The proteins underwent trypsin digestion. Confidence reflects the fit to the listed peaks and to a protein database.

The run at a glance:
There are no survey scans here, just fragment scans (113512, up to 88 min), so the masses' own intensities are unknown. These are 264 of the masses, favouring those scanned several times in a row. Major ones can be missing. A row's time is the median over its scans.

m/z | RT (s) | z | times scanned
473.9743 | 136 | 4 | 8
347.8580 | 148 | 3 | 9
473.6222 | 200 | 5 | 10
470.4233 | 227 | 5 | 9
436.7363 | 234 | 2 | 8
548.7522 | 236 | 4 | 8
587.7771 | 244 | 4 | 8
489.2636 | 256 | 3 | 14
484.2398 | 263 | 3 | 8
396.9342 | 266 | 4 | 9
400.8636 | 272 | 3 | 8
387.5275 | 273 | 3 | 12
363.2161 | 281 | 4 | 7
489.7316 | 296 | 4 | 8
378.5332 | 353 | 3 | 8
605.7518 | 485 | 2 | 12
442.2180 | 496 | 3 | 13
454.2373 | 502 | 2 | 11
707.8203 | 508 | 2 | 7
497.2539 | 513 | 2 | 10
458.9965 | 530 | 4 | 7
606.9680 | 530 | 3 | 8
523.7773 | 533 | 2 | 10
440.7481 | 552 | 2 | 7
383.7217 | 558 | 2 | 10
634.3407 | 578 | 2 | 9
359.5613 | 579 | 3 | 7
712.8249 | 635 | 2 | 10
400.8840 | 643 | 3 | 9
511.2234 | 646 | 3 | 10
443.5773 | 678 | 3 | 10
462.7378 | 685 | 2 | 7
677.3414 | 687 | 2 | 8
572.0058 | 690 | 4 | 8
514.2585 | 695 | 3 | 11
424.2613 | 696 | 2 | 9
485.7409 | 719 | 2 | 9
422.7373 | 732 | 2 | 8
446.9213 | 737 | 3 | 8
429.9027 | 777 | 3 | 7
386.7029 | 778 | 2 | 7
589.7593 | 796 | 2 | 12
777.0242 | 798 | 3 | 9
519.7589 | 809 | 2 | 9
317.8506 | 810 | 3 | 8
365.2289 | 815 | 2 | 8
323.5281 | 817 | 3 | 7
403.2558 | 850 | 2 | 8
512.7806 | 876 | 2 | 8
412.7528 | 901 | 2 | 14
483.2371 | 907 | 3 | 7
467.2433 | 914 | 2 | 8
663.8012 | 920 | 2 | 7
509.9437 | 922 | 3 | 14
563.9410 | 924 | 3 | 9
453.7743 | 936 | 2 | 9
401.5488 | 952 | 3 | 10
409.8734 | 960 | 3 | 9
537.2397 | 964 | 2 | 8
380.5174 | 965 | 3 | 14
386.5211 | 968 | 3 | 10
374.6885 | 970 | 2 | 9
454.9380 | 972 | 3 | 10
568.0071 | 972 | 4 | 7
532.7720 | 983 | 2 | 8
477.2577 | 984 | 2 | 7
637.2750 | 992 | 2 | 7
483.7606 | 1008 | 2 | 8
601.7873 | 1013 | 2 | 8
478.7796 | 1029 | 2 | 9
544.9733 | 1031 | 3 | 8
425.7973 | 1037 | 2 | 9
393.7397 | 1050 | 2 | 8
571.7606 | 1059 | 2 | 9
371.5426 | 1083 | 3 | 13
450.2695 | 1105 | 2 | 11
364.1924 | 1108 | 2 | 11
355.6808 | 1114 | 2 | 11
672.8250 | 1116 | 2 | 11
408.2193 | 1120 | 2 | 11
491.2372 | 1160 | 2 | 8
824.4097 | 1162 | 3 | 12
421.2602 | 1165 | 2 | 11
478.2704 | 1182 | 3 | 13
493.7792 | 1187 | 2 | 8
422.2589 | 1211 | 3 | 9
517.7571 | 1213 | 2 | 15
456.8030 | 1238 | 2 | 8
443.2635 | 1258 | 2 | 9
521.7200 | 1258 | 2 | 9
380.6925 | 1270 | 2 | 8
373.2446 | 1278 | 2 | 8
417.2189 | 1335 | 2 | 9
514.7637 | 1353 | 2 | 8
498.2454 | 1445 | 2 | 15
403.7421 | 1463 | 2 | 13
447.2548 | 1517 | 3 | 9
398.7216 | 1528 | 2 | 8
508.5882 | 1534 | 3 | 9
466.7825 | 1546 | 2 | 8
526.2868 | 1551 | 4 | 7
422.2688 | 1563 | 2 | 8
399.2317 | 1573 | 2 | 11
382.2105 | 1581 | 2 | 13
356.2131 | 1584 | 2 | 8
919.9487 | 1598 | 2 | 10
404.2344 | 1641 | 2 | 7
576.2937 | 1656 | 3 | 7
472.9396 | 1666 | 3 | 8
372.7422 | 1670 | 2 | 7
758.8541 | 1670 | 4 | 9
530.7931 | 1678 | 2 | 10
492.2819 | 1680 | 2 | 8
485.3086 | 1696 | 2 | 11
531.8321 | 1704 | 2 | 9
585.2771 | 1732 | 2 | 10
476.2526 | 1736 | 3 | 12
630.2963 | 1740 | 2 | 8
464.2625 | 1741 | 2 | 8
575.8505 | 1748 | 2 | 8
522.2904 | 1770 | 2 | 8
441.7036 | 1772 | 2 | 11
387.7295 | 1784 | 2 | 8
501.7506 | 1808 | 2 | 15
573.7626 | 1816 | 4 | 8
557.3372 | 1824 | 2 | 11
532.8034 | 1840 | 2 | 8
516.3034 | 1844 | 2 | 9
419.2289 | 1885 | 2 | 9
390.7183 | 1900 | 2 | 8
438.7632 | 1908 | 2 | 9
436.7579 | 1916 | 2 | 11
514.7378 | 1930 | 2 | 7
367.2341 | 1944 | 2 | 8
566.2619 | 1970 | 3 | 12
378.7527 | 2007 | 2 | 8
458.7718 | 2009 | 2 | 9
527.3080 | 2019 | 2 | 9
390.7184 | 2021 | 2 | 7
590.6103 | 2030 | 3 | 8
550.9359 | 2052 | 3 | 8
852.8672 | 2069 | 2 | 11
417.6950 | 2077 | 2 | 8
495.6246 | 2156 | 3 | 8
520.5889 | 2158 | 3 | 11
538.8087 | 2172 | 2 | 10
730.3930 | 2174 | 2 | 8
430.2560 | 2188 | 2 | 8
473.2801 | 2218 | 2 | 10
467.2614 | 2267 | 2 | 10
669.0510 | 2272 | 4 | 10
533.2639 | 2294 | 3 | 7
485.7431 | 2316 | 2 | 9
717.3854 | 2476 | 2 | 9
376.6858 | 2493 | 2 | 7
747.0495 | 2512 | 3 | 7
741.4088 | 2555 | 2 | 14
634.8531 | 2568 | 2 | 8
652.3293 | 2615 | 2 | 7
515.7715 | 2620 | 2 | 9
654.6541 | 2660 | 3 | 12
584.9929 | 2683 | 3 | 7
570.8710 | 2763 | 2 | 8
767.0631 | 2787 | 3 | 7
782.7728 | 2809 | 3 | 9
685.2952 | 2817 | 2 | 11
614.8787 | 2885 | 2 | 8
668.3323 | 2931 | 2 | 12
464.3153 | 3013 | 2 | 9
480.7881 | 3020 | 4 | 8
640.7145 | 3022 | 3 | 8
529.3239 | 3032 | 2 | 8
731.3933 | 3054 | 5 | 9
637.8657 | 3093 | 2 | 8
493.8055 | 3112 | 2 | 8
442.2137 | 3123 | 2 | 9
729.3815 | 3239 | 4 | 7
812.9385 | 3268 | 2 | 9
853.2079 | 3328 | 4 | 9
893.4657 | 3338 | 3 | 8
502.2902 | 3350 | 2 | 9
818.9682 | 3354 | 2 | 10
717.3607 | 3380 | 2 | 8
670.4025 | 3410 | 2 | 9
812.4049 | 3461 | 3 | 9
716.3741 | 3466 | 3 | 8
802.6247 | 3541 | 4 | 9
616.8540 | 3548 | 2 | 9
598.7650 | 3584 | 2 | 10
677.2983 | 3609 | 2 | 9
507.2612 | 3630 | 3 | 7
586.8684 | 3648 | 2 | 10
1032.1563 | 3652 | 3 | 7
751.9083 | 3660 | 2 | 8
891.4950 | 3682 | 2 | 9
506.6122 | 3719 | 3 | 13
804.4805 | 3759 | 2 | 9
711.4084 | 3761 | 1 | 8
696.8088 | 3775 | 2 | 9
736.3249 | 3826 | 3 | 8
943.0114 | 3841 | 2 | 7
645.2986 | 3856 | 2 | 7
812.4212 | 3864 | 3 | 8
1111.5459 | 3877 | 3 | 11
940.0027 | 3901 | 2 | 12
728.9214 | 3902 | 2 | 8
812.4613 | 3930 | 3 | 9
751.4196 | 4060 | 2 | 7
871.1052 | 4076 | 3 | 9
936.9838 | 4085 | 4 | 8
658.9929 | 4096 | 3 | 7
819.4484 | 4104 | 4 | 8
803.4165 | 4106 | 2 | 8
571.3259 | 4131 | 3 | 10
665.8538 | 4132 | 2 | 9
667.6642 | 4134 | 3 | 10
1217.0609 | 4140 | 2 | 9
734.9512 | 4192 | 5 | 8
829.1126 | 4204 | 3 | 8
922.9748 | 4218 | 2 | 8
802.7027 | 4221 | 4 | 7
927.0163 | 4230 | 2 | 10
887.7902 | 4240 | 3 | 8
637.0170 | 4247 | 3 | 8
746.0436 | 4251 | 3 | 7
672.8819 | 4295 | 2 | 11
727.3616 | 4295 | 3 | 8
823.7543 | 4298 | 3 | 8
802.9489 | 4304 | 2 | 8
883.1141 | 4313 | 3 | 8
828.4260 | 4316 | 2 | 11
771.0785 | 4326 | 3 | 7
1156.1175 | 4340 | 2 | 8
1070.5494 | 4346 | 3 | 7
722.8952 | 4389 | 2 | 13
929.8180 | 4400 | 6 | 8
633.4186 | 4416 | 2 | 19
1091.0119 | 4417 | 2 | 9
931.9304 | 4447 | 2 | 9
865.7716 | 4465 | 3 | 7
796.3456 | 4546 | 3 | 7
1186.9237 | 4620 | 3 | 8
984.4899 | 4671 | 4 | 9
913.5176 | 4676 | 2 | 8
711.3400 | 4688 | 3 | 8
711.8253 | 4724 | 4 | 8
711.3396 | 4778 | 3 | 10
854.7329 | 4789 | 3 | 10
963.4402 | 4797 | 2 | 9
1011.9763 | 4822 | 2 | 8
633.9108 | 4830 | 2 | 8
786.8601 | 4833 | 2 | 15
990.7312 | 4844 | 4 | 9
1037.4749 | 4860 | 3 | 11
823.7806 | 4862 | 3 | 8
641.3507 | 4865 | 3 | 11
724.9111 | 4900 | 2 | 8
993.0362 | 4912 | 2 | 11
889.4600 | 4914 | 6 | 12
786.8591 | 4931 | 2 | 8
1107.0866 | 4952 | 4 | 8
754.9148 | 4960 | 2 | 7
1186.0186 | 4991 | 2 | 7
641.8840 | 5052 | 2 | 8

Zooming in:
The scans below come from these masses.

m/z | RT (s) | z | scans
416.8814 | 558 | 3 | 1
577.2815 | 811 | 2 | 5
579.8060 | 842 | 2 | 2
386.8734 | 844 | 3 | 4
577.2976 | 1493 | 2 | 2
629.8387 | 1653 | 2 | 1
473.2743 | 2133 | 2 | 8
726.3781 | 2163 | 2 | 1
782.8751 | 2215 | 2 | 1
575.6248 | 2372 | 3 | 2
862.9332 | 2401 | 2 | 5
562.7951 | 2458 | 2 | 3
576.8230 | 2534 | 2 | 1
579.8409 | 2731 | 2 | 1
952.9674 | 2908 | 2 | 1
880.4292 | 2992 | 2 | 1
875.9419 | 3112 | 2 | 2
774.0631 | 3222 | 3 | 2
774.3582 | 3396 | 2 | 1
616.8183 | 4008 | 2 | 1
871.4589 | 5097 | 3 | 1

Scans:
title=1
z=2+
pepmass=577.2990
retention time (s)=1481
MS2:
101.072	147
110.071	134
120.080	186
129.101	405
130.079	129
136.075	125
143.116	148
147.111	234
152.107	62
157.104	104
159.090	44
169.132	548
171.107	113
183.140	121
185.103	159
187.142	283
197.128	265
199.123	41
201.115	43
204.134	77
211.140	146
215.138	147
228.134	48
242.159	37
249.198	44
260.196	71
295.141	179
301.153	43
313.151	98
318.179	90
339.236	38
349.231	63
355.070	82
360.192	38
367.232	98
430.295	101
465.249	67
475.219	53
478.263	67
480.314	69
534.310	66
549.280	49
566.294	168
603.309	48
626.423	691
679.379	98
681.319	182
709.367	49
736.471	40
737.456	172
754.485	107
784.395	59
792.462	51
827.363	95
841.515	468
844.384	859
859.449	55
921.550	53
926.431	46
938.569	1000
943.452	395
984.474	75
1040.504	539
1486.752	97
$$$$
Sequence: IPVYDTFNGK (confidence 0.99)
Peak labels: 120.08 (immonium F), 129.10 (y1-H2O), 136.08 (immonium Y), 147.11 (y1), 204.13 (y2), 301.15 (y3-NH3), 318.18 (y3), 360.19 (internal PVY), 465.25 (y4), 475.22 (internal PVYD), 566.29 (y5), 681.32 (y6), 827.36 (y7-NH3), 844.38 (y7), 926.43 (y8-NH3), 943.45 (y8), 1040.50 (y9)
Probably mixed in: LTPSQPVGLIK/2 at m/z 576.85, with 215.14 (b2), 260.20 (y2), 626.42 (y6), 754.49 (y7), 841.52 (y8), 938.57 (y9)

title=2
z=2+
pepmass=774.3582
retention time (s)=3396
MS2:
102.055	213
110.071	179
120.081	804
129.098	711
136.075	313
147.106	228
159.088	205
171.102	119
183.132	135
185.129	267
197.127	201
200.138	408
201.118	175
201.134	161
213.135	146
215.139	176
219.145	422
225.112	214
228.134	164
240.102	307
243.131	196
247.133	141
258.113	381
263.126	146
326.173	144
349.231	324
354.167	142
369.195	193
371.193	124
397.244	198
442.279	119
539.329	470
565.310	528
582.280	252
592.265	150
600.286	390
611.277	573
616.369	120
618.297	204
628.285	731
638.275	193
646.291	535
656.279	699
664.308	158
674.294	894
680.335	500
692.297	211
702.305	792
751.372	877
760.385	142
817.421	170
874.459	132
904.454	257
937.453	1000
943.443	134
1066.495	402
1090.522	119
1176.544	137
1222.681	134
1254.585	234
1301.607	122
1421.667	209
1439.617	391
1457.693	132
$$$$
Sequence: [-17.0265]-QIEQEWADGSFVR (confidence 0.99)
Peak labels: 102.06 (immonium E), 120.08 (immonium F), 197.13 (a2), 326.17 (a3), 354.17 (b3), 371.19 (internal IEQ), 565.31 (y5), 680.34 (y6), 751.37 (y7), 937.45 (y8), 1066.50 (y9), 1176.54 (y10-H2O)

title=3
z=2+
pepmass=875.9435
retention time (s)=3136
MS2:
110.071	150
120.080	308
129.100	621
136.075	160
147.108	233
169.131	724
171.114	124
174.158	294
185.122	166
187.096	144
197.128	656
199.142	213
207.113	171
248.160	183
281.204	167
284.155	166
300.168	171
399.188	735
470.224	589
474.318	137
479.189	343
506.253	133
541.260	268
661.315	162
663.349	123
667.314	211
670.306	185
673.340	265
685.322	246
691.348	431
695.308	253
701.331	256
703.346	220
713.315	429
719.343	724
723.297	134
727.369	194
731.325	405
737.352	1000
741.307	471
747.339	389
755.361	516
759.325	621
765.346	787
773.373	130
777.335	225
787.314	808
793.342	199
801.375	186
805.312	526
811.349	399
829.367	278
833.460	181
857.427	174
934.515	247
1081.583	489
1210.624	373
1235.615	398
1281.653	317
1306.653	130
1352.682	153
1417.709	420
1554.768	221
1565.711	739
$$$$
Sequence: [+26.0157]-VASDAAEFTETELITK (confidence 0.90)
Peak labels: 120.08 (immonium F), 169.13 (a2), 197.13 (b2), 248.16 (y2), 284.16 (b3), 399.19 (b4), 470.22 (b5), 541.26 (b6), 670.31 (b7), 833.46 (y7), 934.52 (y8), 1081.58 (y9), 1210.62 (y10), 1281.65 (y11), 1352.68 (y12), 1554.77 (y14)

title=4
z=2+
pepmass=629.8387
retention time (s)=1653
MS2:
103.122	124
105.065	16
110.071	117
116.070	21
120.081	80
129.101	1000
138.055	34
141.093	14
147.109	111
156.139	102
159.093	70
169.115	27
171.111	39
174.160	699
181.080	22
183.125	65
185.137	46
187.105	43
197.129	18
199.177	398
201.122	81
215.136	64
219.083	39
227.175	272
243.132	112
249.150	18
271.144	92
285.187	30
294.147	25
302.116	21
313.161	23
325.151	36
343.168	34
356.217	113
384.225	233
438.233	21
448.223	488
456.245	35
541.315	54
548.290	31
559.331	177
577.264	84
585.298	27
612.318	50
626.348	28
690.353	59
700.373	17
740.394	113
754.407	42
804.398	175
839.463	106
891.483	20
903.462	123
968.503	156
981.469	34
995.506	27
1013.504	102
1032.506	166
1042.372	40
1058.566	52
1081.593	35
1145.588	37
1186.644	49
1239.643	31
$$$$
Sequence: ILEVNIEPGM[+15.9949]K (confidence 0.99)
Peak labels: 129.10 (y1-H2O), 199.18 (a2), 227.18 (b2), 294.15 (y2), 302.12 (internal PGM[+15.9949]), 356.22 (b3), 384.23 (y4-CH4SO), 448.22 (y4), 456.25 (internal LEVN), 577.26 (y5), 626.35 (y6-CH4SO), 690.35 (y6), 740.39 (y7-CH4SO), 804.40 (y7), 839.46 (y8-CH4SO), 891.48 (b8-NH3), 903.46 (y8), 968.50 (y9-CH4SO), 1032.51 (y9), 1081.59 (y10-CH4SO), 1145.59 (y10)

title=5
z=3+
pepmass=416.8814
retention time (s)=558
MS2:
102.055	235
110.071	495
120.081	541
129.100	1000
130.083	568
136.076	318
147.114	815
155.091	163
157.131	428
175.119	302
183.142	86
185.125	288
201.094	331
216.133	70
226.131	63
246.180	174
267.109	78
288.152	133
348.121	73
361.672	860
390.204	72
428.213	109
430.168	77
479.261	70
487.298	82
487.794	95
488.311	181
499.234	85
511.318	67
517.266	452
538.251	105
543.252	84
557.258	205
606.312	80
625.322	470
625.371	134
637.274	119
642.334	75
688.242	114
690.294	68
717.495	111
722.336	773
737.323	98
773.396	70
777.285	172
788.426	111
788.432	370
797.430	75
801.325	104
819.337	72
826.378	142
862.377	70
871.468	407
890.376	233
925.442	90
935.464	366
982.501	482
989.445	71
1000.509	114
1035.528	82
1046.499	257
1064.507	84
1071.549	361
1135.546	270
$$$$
Sequence: LAEM[+15.9949]YHELVK (confidence 0.99)
Peak labels: 102.06 (immonium E), 110.07 (immonium H), 136.08 (immonium Y), 147.11 (y1), 157.13 (a2), 246.18 (y2), 348.12 (internal AEM[+15.9949]), 479.26 (internal HELV), 488.31 (y4), 625.37 (y5), 788.43 (y6), 826.38 (b7-CH4SO), 862.38 (a7), 871.47 (y7-CH4SO), 890.38 (b7), 935.46 (y7), 1000.51 (y8-CH4SO), 1046.50 (y8-H2O), 1064.51 (y8), 1071.55 (y9-CH4SO), 1135.55 (y9)

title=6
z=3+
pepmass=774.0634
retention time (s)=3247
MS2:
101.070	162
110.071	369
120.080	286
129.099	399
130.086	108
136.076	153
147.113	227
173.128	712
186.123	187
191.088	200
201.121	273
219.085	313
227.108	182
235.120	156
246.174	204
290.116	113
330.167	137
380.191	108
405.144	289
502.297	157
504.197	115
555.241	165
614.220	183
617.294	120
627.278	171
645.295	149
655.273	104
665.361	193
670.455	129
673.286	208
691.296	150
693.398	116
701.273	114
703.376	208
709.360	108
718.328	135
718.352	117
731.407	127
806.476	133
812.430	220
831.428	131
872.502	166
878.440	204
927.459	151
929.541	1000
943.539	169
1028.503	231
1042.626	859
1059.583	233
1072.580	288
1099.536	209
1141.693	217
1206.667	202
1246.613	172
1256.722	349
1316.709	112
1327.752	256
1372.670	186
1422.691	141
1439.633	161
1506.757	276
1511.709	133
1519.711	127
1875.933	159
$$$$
Sequence: TVELHIIHEFATDFYGAQVK selected as M+2 (confidence 0.99)
Peak labels: 101.07 (immonium Q), 110.07 (immonium H), 120.08 (immonium F), 130.09 (y1-NH3), 136.08 (immonium Y), 147.11 (y1), 173.13 (a2), 201.12 (b2), 330.17 (b3), 380.19 (internal ELH), 502.30 (y5), 665.36 (y6), 693.40 (b6), 806.48 (b7), 812.43 (y7), 927.46 (y8), 943.54 (b8), 1028.50 (y9), 1072.58 (b9), 1099.54 (y10), 1246.61 (y11), 1506.76 (b13), 1875.93 (y16)

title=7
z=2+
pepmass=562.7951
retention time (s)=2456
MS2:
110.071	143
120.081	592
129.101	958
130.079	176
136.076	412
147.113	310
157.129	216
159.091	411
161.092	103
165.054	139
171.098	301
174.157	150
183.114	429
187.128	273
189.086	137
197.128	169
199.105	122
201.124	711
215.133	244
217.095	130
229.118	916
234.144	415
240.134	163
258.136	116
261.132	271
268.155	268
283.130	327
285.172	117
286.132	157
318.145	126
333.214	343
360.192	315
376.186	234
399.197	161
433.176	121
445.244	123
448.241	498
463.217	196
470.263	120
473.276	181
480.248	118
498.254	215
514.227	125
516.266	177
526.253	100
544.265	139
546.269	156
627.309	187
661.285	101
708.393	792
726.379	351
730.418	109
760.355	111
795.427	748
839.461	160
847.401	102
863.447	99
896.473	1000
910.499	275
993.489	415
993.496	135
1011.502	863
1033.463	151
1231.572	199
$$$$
Sequence: LDTSFLDVSK (confidence 0.99)
Peak labels: 120.08 (immonium F), 129.10 (y1-H2O), 147.11 (y1), 161.09 (internal TS-CO), 189.09 (internal TS), 201.12 (a2), 229.12 (b2), 234.14 (y2), 333.21 (y3), 376.19 (internal FLD), 448.24 (y4), 463.22 (internal SFLD), 708.39 (y6), 795.43 (y7), 896.47 (y8), 993.49 (y9-H2O), 1011.50 (y9)

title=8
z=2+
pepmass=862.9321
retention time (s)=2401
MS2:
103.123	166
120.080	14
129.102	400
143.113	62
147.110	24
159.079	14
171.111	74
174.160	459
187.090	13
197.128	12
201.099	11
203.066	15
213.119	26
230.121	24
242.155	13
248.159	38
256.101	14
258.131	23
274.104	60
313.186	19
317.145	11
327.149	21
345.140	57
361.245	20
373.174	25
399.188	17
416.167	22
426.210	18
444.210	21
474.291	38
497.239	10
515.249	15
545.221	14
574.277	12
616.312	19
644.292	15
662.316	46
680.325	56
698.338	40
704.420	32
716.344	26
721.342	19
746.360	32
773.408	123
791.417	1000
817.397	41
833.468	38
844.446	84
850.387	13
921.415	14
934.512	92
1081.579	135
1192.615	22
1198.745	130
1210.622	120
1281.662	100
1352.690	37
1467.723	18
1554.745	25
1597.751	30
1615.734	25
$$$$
Relative to scan 3, the neutral mass is about 26.02 Da lighter. The peaks in common include scan 3's y2, y7, y8, y9, y10, y11, y12 and y14. Moved by the same mass: scan 3's b2 to 171.11, b4 to 373.17, b5 to 444.21, b6 to 515.25, b7 to 644.29.
Sequence: VASDAAEFTETELITK (confidence 0.99)
Peak labels: 120.08 (immonium F), 129.10 (y1-H2O), 147.11 (y1), 171.11 (b2), 248.16 (y2), 274.10 (internal ASD), 345.14 (internal ASDA), 361.25 (y3), 373.17 (b4), 444.21 (b5), 497.24 (b6-H2O), 515.25 (b6), 644.29 (b7), 704.42 (y6), 833.47 (y7), 934.51 (y8), 1081.58 (y9), 1192.62 (y10-H2O), 1210.62 (y10), 1281.66 (y11), 1352.69 (y12), 1467.72 (y13), 1554.75 (y14)

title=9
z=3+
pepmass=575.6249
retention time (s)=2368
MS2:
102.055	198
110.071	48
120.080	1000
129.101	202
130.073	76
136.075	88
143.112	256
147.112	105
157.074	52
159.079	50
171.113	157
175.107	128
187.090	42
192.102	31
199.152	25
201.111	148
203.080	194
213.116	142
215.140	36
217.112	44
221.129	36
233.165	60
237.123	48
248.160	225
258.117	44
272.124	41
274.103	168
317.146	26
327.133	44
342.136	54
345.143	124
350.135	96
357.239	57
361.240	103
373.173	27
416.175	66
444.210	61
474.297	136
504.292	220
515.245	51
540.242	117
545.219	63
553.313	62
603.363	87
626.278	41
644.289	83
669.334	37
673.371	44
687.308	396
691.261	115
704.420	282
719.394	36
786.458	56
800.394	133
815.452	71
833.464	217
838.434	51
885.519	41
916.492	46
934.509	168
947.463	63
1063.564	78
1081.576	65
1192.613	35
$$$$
The same neutral mass as scan 8, in a different charge state. Shared peaks include that scan's b7, y1, y2, y3, y6, y7, y8 and y9.
Sequence: VASDAAEFTETELITK (confidence 0.99)
Peak labels: 102.06 (immonium E), 120.08 (immonium F), 129.10 (y1-H2O), 147.11 (y1), 171.11 (b2), 215.14 (internal IT), 248.16 (y2), 272.12 (internal AAE), 274.10 (internal ASD), 361.24 (y3), 373.17 (b4), 444.21 (b5), 515.25 (b6), 603.36 (y5), 626.28 (b7-H2O), 644.29 (b7), 704.42 (y6), 815.45 (y7-H2O), 833.46 (y7), 916.49 (y8-H2O), 934.51 (y8), 1063.56 (y9-H2O), 1081.58 (y9), 1192.61 (y10-H2O)

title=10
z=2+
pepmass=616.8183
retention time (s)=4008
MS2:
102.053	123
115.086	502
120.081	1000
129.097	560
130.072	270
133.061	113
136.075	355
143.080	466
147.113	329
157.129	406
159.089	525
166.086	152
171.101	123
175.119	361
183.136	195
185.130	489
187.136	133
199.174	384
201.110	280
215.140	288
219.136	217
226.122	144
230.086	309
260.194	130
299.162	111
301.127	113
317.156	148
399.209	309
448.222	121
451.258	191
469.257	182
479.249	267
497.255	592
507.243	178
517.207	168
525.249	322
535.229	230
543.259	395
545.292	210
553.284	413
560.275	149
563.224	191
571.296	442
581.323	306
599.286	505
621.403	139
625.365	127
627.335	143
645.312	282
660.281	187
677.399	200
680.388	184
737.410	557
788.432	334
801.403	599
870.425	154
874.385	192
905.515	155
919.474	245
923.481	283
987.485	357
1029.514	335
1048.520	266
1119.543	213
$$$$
Relative to scan 5, the neutral mass is about 16.00 Da lighter. Shared peaks include scan 5's y1, y5 and y6. Moved by the same mass: scan 5's b7 to 874.39, y7 to 919.47, y8 to 1048.52, y9 to 1119.54.
Sequence: LAEMYHELVK (confidence 0.90)
Peak labels: 136.08 (immonium Y), 147.11 (y1), 185.13 (b2), 560.28 (y9(2+)), 625.37 (y5), 788.43 (y6), 874.39 (b7), 919.47 (y7), 1048.52 (y8), 1119.54 (y9)

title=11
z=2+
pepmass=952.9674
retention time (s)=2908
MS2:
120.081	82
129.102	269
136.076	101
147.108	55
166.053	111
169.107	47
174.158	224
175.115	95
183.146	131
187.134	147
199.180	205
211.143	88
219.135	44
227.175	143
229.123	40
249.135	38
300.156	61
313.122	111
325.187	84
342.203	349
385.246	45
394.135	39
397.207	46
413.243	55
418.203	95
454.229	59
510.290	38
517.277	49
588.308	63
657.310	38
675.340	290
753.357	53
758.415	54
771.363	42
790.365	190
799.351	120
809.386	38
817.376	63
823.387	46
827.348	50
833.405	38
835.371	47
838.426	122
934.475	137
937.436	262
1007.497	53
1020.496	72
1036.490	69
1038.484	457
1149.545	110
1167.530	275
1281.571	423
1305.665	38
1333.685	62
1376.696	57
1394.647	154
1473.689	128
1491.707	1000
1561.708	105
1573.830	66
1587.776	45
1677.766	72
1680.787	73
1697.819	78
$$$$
Sequence: LLDAPLNETFDSAVNER selected as M+1 (confidence 0.90)
Peak labels: 120.08 (immonium F), 199.18 (a2), 211.14 (internal PL), 227.18 (b2), 300.16 (internal LDA), 325.19 (internal PLN), 342.20 (b3), 385.25 (a4), 397.21 (internal LDAP), 413.24 (b4), 418.20 (y3), 454.23 (internal PLNE), 510.29 (b5), 517.28 (y4), 588.31 (y5), 675.34 (y6), 790.37 (y7), 937.44 (y8), 1038.48 (y9), 1167.53 (y10), 1281.57 (y11), 1394.65 (y12), 1473.69 (y13-H2O), 1491.71 (y13), 1677.77 (y15)

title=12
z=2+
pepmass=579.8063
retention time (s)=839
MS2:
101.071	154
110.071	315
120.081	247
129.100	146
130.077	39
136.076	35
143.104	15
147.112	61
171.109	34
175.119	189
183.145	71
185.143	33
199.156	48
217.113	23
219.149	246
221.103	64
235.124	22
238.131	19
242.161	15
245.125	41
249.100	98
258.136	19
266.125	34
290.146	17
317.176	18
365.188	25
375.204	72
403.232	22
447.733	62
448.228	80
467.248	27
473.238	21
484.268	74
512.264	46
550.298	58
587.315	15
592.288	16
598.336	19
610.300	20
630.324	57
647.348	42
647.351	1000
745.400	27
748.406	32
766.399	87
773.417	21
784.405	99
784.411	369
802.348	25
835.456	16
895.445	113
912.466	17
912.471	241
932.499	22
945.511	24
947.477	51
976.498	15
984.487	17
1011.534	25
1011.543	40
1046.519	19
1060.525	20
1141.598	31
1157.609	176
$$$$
Sequence: FVQHPFLDR (confidence 0.99)
Peak labels: 101.07 (immonium Q), 110.07 (immonium H), 120.08 (immonium F), 175.12 (y1), 219.15 (a2), 238.13 (internal QH-CO), 266.13 (internal QH), 290.15 (y2), 375.20 (b3), 403.23 (y3), 447.73 (y7-H2O(2+)), 448.23 (y7-NH3(2+)), 473.24 (internal PFLD), 484.27 (a4), 512.26 (b4), 550.30 (y4), 592.29 (b5-NH3), 630.32 (y5-NH3), 647.35 (y5), 766.40 (y6-H2O), 784.41 (y6), 895.45 (y7-NH3), 912.47 (y7), 984.49 (b8), 1011.53 (y8)

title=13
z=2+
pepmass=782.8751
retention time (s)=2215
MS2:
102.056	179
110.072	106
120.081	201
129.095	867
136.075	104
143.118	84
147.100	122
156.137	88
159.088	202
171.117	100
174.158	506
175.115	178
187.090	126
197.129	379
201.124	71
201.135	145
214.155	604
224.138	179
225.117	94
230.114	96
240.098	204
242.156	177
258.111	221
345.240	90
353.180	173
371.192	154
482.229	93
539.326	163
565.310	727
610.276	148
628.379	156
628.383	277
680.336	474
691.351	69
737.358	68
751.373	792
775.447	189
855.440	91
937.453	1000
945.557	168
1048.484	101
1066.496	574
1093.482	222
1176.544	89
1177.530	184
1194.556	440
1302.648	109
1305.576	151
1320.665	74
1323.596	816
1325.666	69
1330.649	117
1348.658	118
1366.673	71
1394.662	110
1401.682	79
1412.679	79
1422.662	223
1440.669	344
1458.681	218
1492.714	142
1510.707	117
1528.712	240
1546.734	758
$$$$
Against scan 2, the neutral mass is about 17.03 Da heavier. Shared peaks include scan 2's y5, y6, y7, y8 and y9. Shifted by that mass: that scan's b3 to 371.19.
Sequence: QIEQEWADGSFVR (confidence 0.99)
Peak labels: 102.06 (immonium E), 120.08 (immonium F), 214.16 (a2), 224.14 (b2-H2O), 230.11 (internal EQ-CO), 240.10 (internal EQ-H2O), 258.11 (internal EQ), 353.18 (b3-H2O), 371.19 (b3), 482.23 (b4-NH3), 565.31 (y5), 680.34 (y6), 751.37 (y7), 937.45 (y8), 1048.48 (y9-H2O), 1066.50 (y9), 1176.54 (y10-H2O), 1177.53 (y10-NH3), 1194.56 (y10), 1305.58 (y11-H2O), 1323.60 (y11)

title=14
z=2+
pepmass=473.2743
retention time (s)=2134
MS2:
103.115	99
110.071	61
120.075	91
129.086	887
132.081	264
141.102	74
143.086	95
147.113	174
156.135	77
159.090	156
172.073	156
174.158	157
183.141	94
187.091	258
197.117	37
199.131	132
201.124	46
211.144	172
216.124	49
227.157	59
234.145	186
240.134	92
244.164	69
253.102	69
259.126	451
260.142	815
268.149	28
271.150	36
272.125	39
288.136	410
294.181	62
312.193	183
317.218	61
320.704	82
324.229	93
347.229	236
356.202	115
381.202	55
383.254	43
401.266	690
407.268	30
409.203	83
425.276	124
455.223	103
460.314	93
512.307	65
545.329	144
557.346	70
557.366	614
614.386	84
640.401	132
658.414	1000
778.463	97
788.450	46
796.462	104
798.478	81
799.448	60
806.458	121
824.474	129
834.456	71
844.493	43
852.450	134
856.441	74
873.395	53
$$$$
Sequence: TWTPLLSK (confidence 0.99)
Peak labels: 147.11 (y1), 159.09 (immonium W), 234.15 (y2), 260.14 (a2), 288.14 (b2), 294.18 (internal TPL-H2O), 312.19 (internal TPL), 320.70 (y6-H2O(2+)), 324.23 (internal PLL), 347.23 (y3), 425.28 (internal TPLL), 460.31 (y4), 557.37 (y5), 640.40 (y6-H2O), 658.41 (y6), 844.49 (y7)

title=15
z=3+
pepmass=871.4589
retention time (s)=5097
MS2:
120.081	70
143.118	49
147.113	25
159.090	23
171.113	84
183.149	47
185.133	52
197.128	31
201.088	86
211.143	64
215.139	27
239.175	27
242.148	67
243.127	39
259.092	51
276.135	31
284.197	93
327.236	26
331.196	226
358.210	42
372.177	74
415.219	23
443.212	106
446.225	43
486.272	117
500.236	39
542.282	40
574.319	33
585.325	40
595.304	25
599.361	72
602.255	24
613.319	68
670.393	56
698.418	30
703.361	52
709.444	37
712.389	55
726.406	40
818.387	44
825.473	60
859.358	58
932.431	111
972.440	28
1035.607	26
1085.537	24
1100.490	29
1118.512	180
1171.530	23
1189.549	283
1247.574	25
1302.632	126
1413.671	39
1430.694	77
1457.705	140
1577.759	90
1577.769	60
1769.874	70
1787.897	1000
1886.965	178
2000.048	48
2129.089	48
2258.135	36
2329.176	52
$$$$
Sequence: IGIAEELVPLFQIAWNDEKDPSK (confidence 0.99)
Peak labels: 120.08 (immonium F), 143.12 (a2), 147.11 (y1), 159.09 (immonium W), 171.11 (b2), 183.15 (internal PL-CO), 197.13 (internal VP), 201.09 (internal AE), 211.14 (internal PL), 242.15 (internal QI), 259.09 (internal EE), 276.14 (internal FQ), 284.20 (b3), 331.20 (y3), 358.21 (internal PLF), 372.18 (internal EEL), 443.21 (internal IAEE), 446.23 (y4), 486.27 (internal PLFQ), 574.32 (y5), 585.33 (a6), 595.30 (b6-H2O), 613.32 (b6), 670.39 (internal PLFQIA), 703.36 (y6), 726.41 (b7), 818.39 (y7), 825.47 (b8), 932.43 (y8), 1035.61 (b10), 1118.51 (y9), 1171.53 (y10-H2O), 1189.55 (y10), 1302.63 (y11), 1413.67 (y12-NH3), 1430.69 (y12), 1577.76 (y13), 1769.87 (y15-H2O), 1787.90 (y15), 1886.97 (y16), 2000.05 (y17), 2129.09 (y18), 2258.14 (y19), 2329.18 (y20)

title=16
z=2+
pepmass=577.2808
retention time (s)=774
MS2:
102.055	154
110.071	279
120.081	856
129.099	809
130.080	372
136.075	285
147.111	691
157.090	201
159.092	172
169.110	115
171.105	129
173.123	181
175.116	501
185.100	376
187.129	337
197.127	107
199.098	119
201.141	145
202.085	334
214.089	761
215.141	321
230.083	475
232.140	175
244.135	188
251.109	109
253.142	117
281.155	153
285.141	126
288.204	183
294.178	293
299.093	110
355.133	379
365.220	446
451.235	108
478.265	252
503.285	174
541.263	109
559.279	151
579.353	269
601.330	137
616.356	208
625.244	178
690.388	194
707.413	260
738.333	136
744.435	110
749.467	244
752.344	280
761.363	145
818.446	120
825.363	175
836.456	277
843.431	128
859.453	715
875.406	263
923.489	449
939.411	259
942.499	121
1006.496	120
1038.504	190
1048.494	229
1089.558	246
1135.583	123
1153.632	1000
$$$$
Sequence: NDSEQTIAFK selected as M+1 (confidence 0.99)
Peak labels: 102.06 (immonium E), 120.08 (immonium F), 147.11 (y1), 202.09 (a2), 294.18 (y2), 365.22 (y3), 579.35 (y5), 690.39 (y6-NH3), 707.41 (y6), 818.45 (y7-H2O), 836.46 (y7), 923.49 (y8), 1038.50 (y9)

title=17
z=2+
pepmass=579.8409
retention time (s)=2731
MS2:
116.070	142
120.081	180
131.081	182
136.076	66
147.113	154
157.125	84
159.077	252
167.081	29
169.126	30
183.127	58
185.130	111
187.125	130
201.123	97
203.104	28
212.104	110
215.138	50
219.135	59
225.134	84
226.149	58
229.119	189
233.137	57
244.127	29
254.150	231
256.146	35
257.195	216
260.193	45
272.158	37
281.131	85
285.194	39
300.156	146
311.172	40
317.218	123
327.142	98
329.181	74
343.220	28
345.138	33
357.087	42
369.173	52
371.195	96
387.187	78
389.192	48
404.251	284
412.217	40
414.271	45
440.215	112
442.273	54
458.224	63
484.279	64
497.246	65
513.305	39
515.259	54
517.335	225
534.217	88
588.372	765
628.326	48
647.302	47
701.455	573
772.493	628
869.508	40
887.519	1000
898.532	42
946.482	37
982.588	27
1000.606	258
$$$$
Sequence: GTLDAIALSGIK (confidence 0.99)
Peak labels: 131.08 (a2), 147.11 (y1), 159.08 (b2), 185.13 (internal AI), 201.12 (internal LS), 215.14 (internal TL), 229.12 (internal LD), 254.15 (b3-H2O), 272.16 (b3), 300.16 (internal LDA), 317.22 (y3), 329.18 (internal ALSG), 369.17 (b4-H2O), 371.20 (internal DAIA), 387.19 (b4), 404.25 (y4), 440.22 (b5-H2O), 458.22 (b5), 517.34 (y5), 588.37 (y6), 701.46 (y7), 772.49 (y8), 869.51 (y9-H2O), 887.52 (y9), 982.59 (y10-H2O), 1000.61 (y10)

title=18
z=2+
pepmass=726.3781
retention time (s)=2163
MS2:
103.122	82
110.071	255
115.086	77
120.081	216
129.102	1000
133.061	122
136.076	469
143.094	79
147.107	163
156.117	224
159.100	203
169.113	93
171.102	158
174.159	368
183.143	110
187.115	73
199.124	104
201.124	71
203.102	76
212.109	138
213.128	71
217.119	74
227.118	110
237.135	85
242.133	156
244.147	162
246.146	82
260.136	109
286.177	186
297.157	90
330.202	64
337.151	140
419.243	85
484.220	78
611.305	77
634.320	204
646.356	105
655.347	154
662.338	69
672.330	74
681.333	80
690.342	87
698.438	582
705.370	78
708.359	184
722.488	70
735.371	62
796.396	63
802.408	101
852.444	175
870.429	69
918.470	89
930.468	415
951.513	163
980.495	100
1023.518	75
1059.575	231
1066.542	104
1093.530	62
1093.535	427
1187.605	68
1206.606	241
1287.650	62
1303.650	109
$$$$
Sequence: KYNVEPAQYLIN (confidence 0.99)
Peak labels: 133.06 (y1), 136.08 (immonium Y), 246.15 (y2), 634.32 (b5), 802.41 (b7), 930.47 (b8), 1093.53 (b9), 1206.61 (b10)

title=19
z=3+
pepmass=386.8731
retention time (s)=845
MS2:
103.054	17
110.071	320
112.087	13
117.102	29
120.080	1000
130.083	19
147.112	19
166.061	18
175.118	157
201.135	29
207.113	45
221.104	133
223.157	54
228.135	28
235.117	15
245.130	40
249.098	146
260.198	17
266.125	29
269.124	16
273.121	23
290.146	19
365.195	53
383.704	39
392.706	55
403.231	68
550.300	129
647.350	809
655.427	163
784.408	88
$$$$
Same neutral mass as scan 12, in a different charge state and at about the same time. Recurring here: that scan's y1, y2, y3, y4, y5 and y6.
Sequence: FVQHPFLDR (confidence 0.99)
Peak labels: 110.07 (immonium H), 112.09 (immonium R-NH3), 120.08 (immonium F), 175.12 (y1), 228.14 (internal VQ), 235.12 (internal HP), 245.13 (internal PF), 266.13 (internal QH), 273.12 (y2-NH3), 290.15 (y2), 365.20 (internal VQH), 383.70 (y6-H2O(2+)), 392.71 (y6(2+)), 403.23 (y3), 550.30 (y4), 647.35 (y5), 784.41 (y6)

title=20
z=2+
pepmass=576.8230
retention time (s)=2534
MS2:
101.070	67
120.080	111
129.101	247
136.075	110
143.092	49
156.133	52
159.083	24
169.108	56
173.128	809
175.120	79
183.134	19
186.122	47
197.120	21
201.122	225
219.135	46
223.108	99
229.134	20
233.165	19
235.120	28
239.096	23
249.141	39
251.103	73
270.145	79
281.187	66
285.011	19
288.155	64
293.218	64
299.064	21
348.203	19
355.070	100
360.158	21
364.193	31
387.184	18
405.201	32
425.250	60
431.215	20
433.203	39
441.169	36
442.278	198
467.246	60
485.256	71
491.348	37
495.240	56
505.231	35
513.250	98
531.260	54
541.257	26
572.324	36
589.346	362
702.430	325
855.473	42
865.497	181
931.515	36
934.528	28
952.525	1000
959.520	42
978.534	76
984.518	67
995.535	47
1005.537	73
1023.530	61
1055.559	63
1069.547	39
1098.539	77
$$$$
Sequence: TVSYIFPVAR (confidence 0.99)
Peak labels: 120.08 (immonium F), 136.08 (immonium Y), 173.13 (a2), 175.12 (y1), 201.12 (b2), 223.11 (internal SY-CO), 229.13 (y2-NH3), 251.10 (internal SY), 270.15 (b3-H2O), 288.16 (b3), 425.25 (y4-NH3), 433.20 (b4-H2O), 442.28 (y4), 572.32 (y5-NH3), 589.35 (y5), 702.43 (y6), 865.50 (y7), 934.53 (y8-H2O), 952.53 (y8), 978.53 (b9)

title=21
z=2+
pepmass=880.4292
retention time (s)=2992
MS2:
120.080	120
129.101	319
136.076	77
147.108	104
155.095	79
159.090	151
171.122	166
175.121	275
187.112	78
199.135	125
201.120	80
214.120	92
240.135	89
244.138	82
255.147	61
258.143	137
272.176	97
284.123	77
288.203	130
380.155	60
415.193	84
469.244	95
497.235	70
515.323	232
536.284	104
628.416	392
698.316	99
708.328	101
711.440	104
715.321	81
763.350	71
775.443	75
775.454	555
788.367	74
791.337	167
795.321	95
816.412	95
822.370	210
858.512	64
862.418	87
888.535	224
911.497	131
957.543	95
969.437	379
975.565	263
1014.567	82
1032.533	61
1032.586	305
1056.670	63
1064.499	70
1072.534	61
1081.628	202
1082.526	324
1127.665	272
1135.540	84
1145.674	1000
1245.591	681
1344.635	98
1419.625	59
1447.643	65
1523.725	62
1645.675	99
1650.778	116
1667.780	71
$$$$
Sequence: VGGSNVYLFNGDFVDR selected as M+1 (confidence 0.99)
Peak labels: 120.08 (immonium F), 129.10 (a2), 136.08 (immonium Y), 175.12 (y1), 214.12 (b3), 415.19 (b5), 497.24 (b6-NH3), 536.28 (y4), 708.33 (y6), 822.37 (y7), 969.44 (y8), 1064.50 (y9-H2O), 1082.53 (y9), 1245.59 (y10), 1344.64 (y11)

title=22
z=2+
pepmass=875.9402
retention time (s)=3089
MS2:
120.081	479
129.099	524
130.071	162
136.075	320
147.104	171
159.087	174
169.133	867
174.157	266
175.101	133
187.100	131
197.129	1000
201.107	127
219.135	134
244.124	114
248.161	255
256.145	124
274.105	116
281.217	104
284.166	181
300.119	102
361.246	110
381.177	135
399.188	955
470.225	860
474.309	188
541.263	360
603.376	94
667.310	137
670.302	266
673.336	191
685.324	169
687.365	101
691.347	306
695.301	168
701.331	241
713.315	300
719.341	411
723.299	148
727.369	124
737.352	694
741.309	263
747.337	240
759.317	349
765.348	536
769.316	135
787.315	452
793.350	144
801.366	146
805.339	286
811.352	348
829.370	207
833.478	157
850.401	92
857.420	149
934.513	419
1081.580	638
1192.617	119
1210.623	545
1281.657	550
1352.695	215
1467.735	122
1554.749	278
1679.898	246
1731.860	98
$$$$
The same precursor as scan 3. Shared peaks include scan 3's b7, y2, y8, y9, y10, y11, y12 and y14.
Sequence: [+26.0157]-VASDAAEFTETELITK (confidence 0.90)
Peak labels: 120.08 (immonium F), 169.13 (a2), 197.13 (b2), 248.16 (y2), 274.11 (internal ASD), 284.17 (b3), 361.25 (y3), 381.18 (b4-H2O), 399.19 (b4), 470.23 (b5), 541.26 (b6), 603.38 (y5), 670.30 (b7), 934.51 (y8), 1081.58 (y9), 1192.62 (y10-H2O), 1210.62 (y10), 1281.66 (y11), 1352.70 (y12), 1467.74 (y13), 1554.75 (y14)

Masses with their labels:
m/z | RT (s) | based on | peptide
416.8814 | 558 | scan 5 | LAEM[+15.9949]YHELVK
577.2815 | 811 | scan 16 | NDSEQTIAFK selected as M+1
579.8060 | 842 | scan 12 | FVQHPFLDR
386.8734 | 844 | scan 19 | FVQHPFLDR
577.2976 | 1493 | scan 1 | IPVYDTFNGK
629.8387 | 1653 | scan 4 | ILEVNIEPGM[+15.9949]K
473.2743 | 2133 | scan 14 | TWTPLLSK
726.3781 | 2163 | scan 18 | KYNVEPAQYLIN
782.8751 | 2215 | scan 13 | QIEQEWADGSFVR
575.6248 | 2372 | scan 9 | VASDAAEFTETELITK
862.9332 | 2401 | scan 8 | VASDAAEFTETELITK
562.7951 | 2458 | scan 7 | LDTSFLDVSK
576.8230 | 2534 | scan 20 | TVSYIFPVAR
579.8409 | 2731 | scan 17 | GTLDAIALSGIK
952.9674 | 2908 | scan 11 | LLDAPLNETFDSAVNER selected as M+1
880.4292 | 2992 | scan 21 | VGGSNVYLFNGDFVDR selected as M+1
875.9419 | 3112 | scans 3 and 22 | [+26.0157]-VASDAAEFTETELITK
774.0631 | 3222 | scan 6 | TVELHIIHEFATDFYGAQVK selected as M+2
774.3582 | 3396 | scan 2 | [-17.0265]-QIEQEWADGSFVR
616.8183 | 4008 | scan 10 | LAEMYHELVK
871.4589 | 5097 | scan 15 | IGIAEELVPLFQIAWNDEKDPSK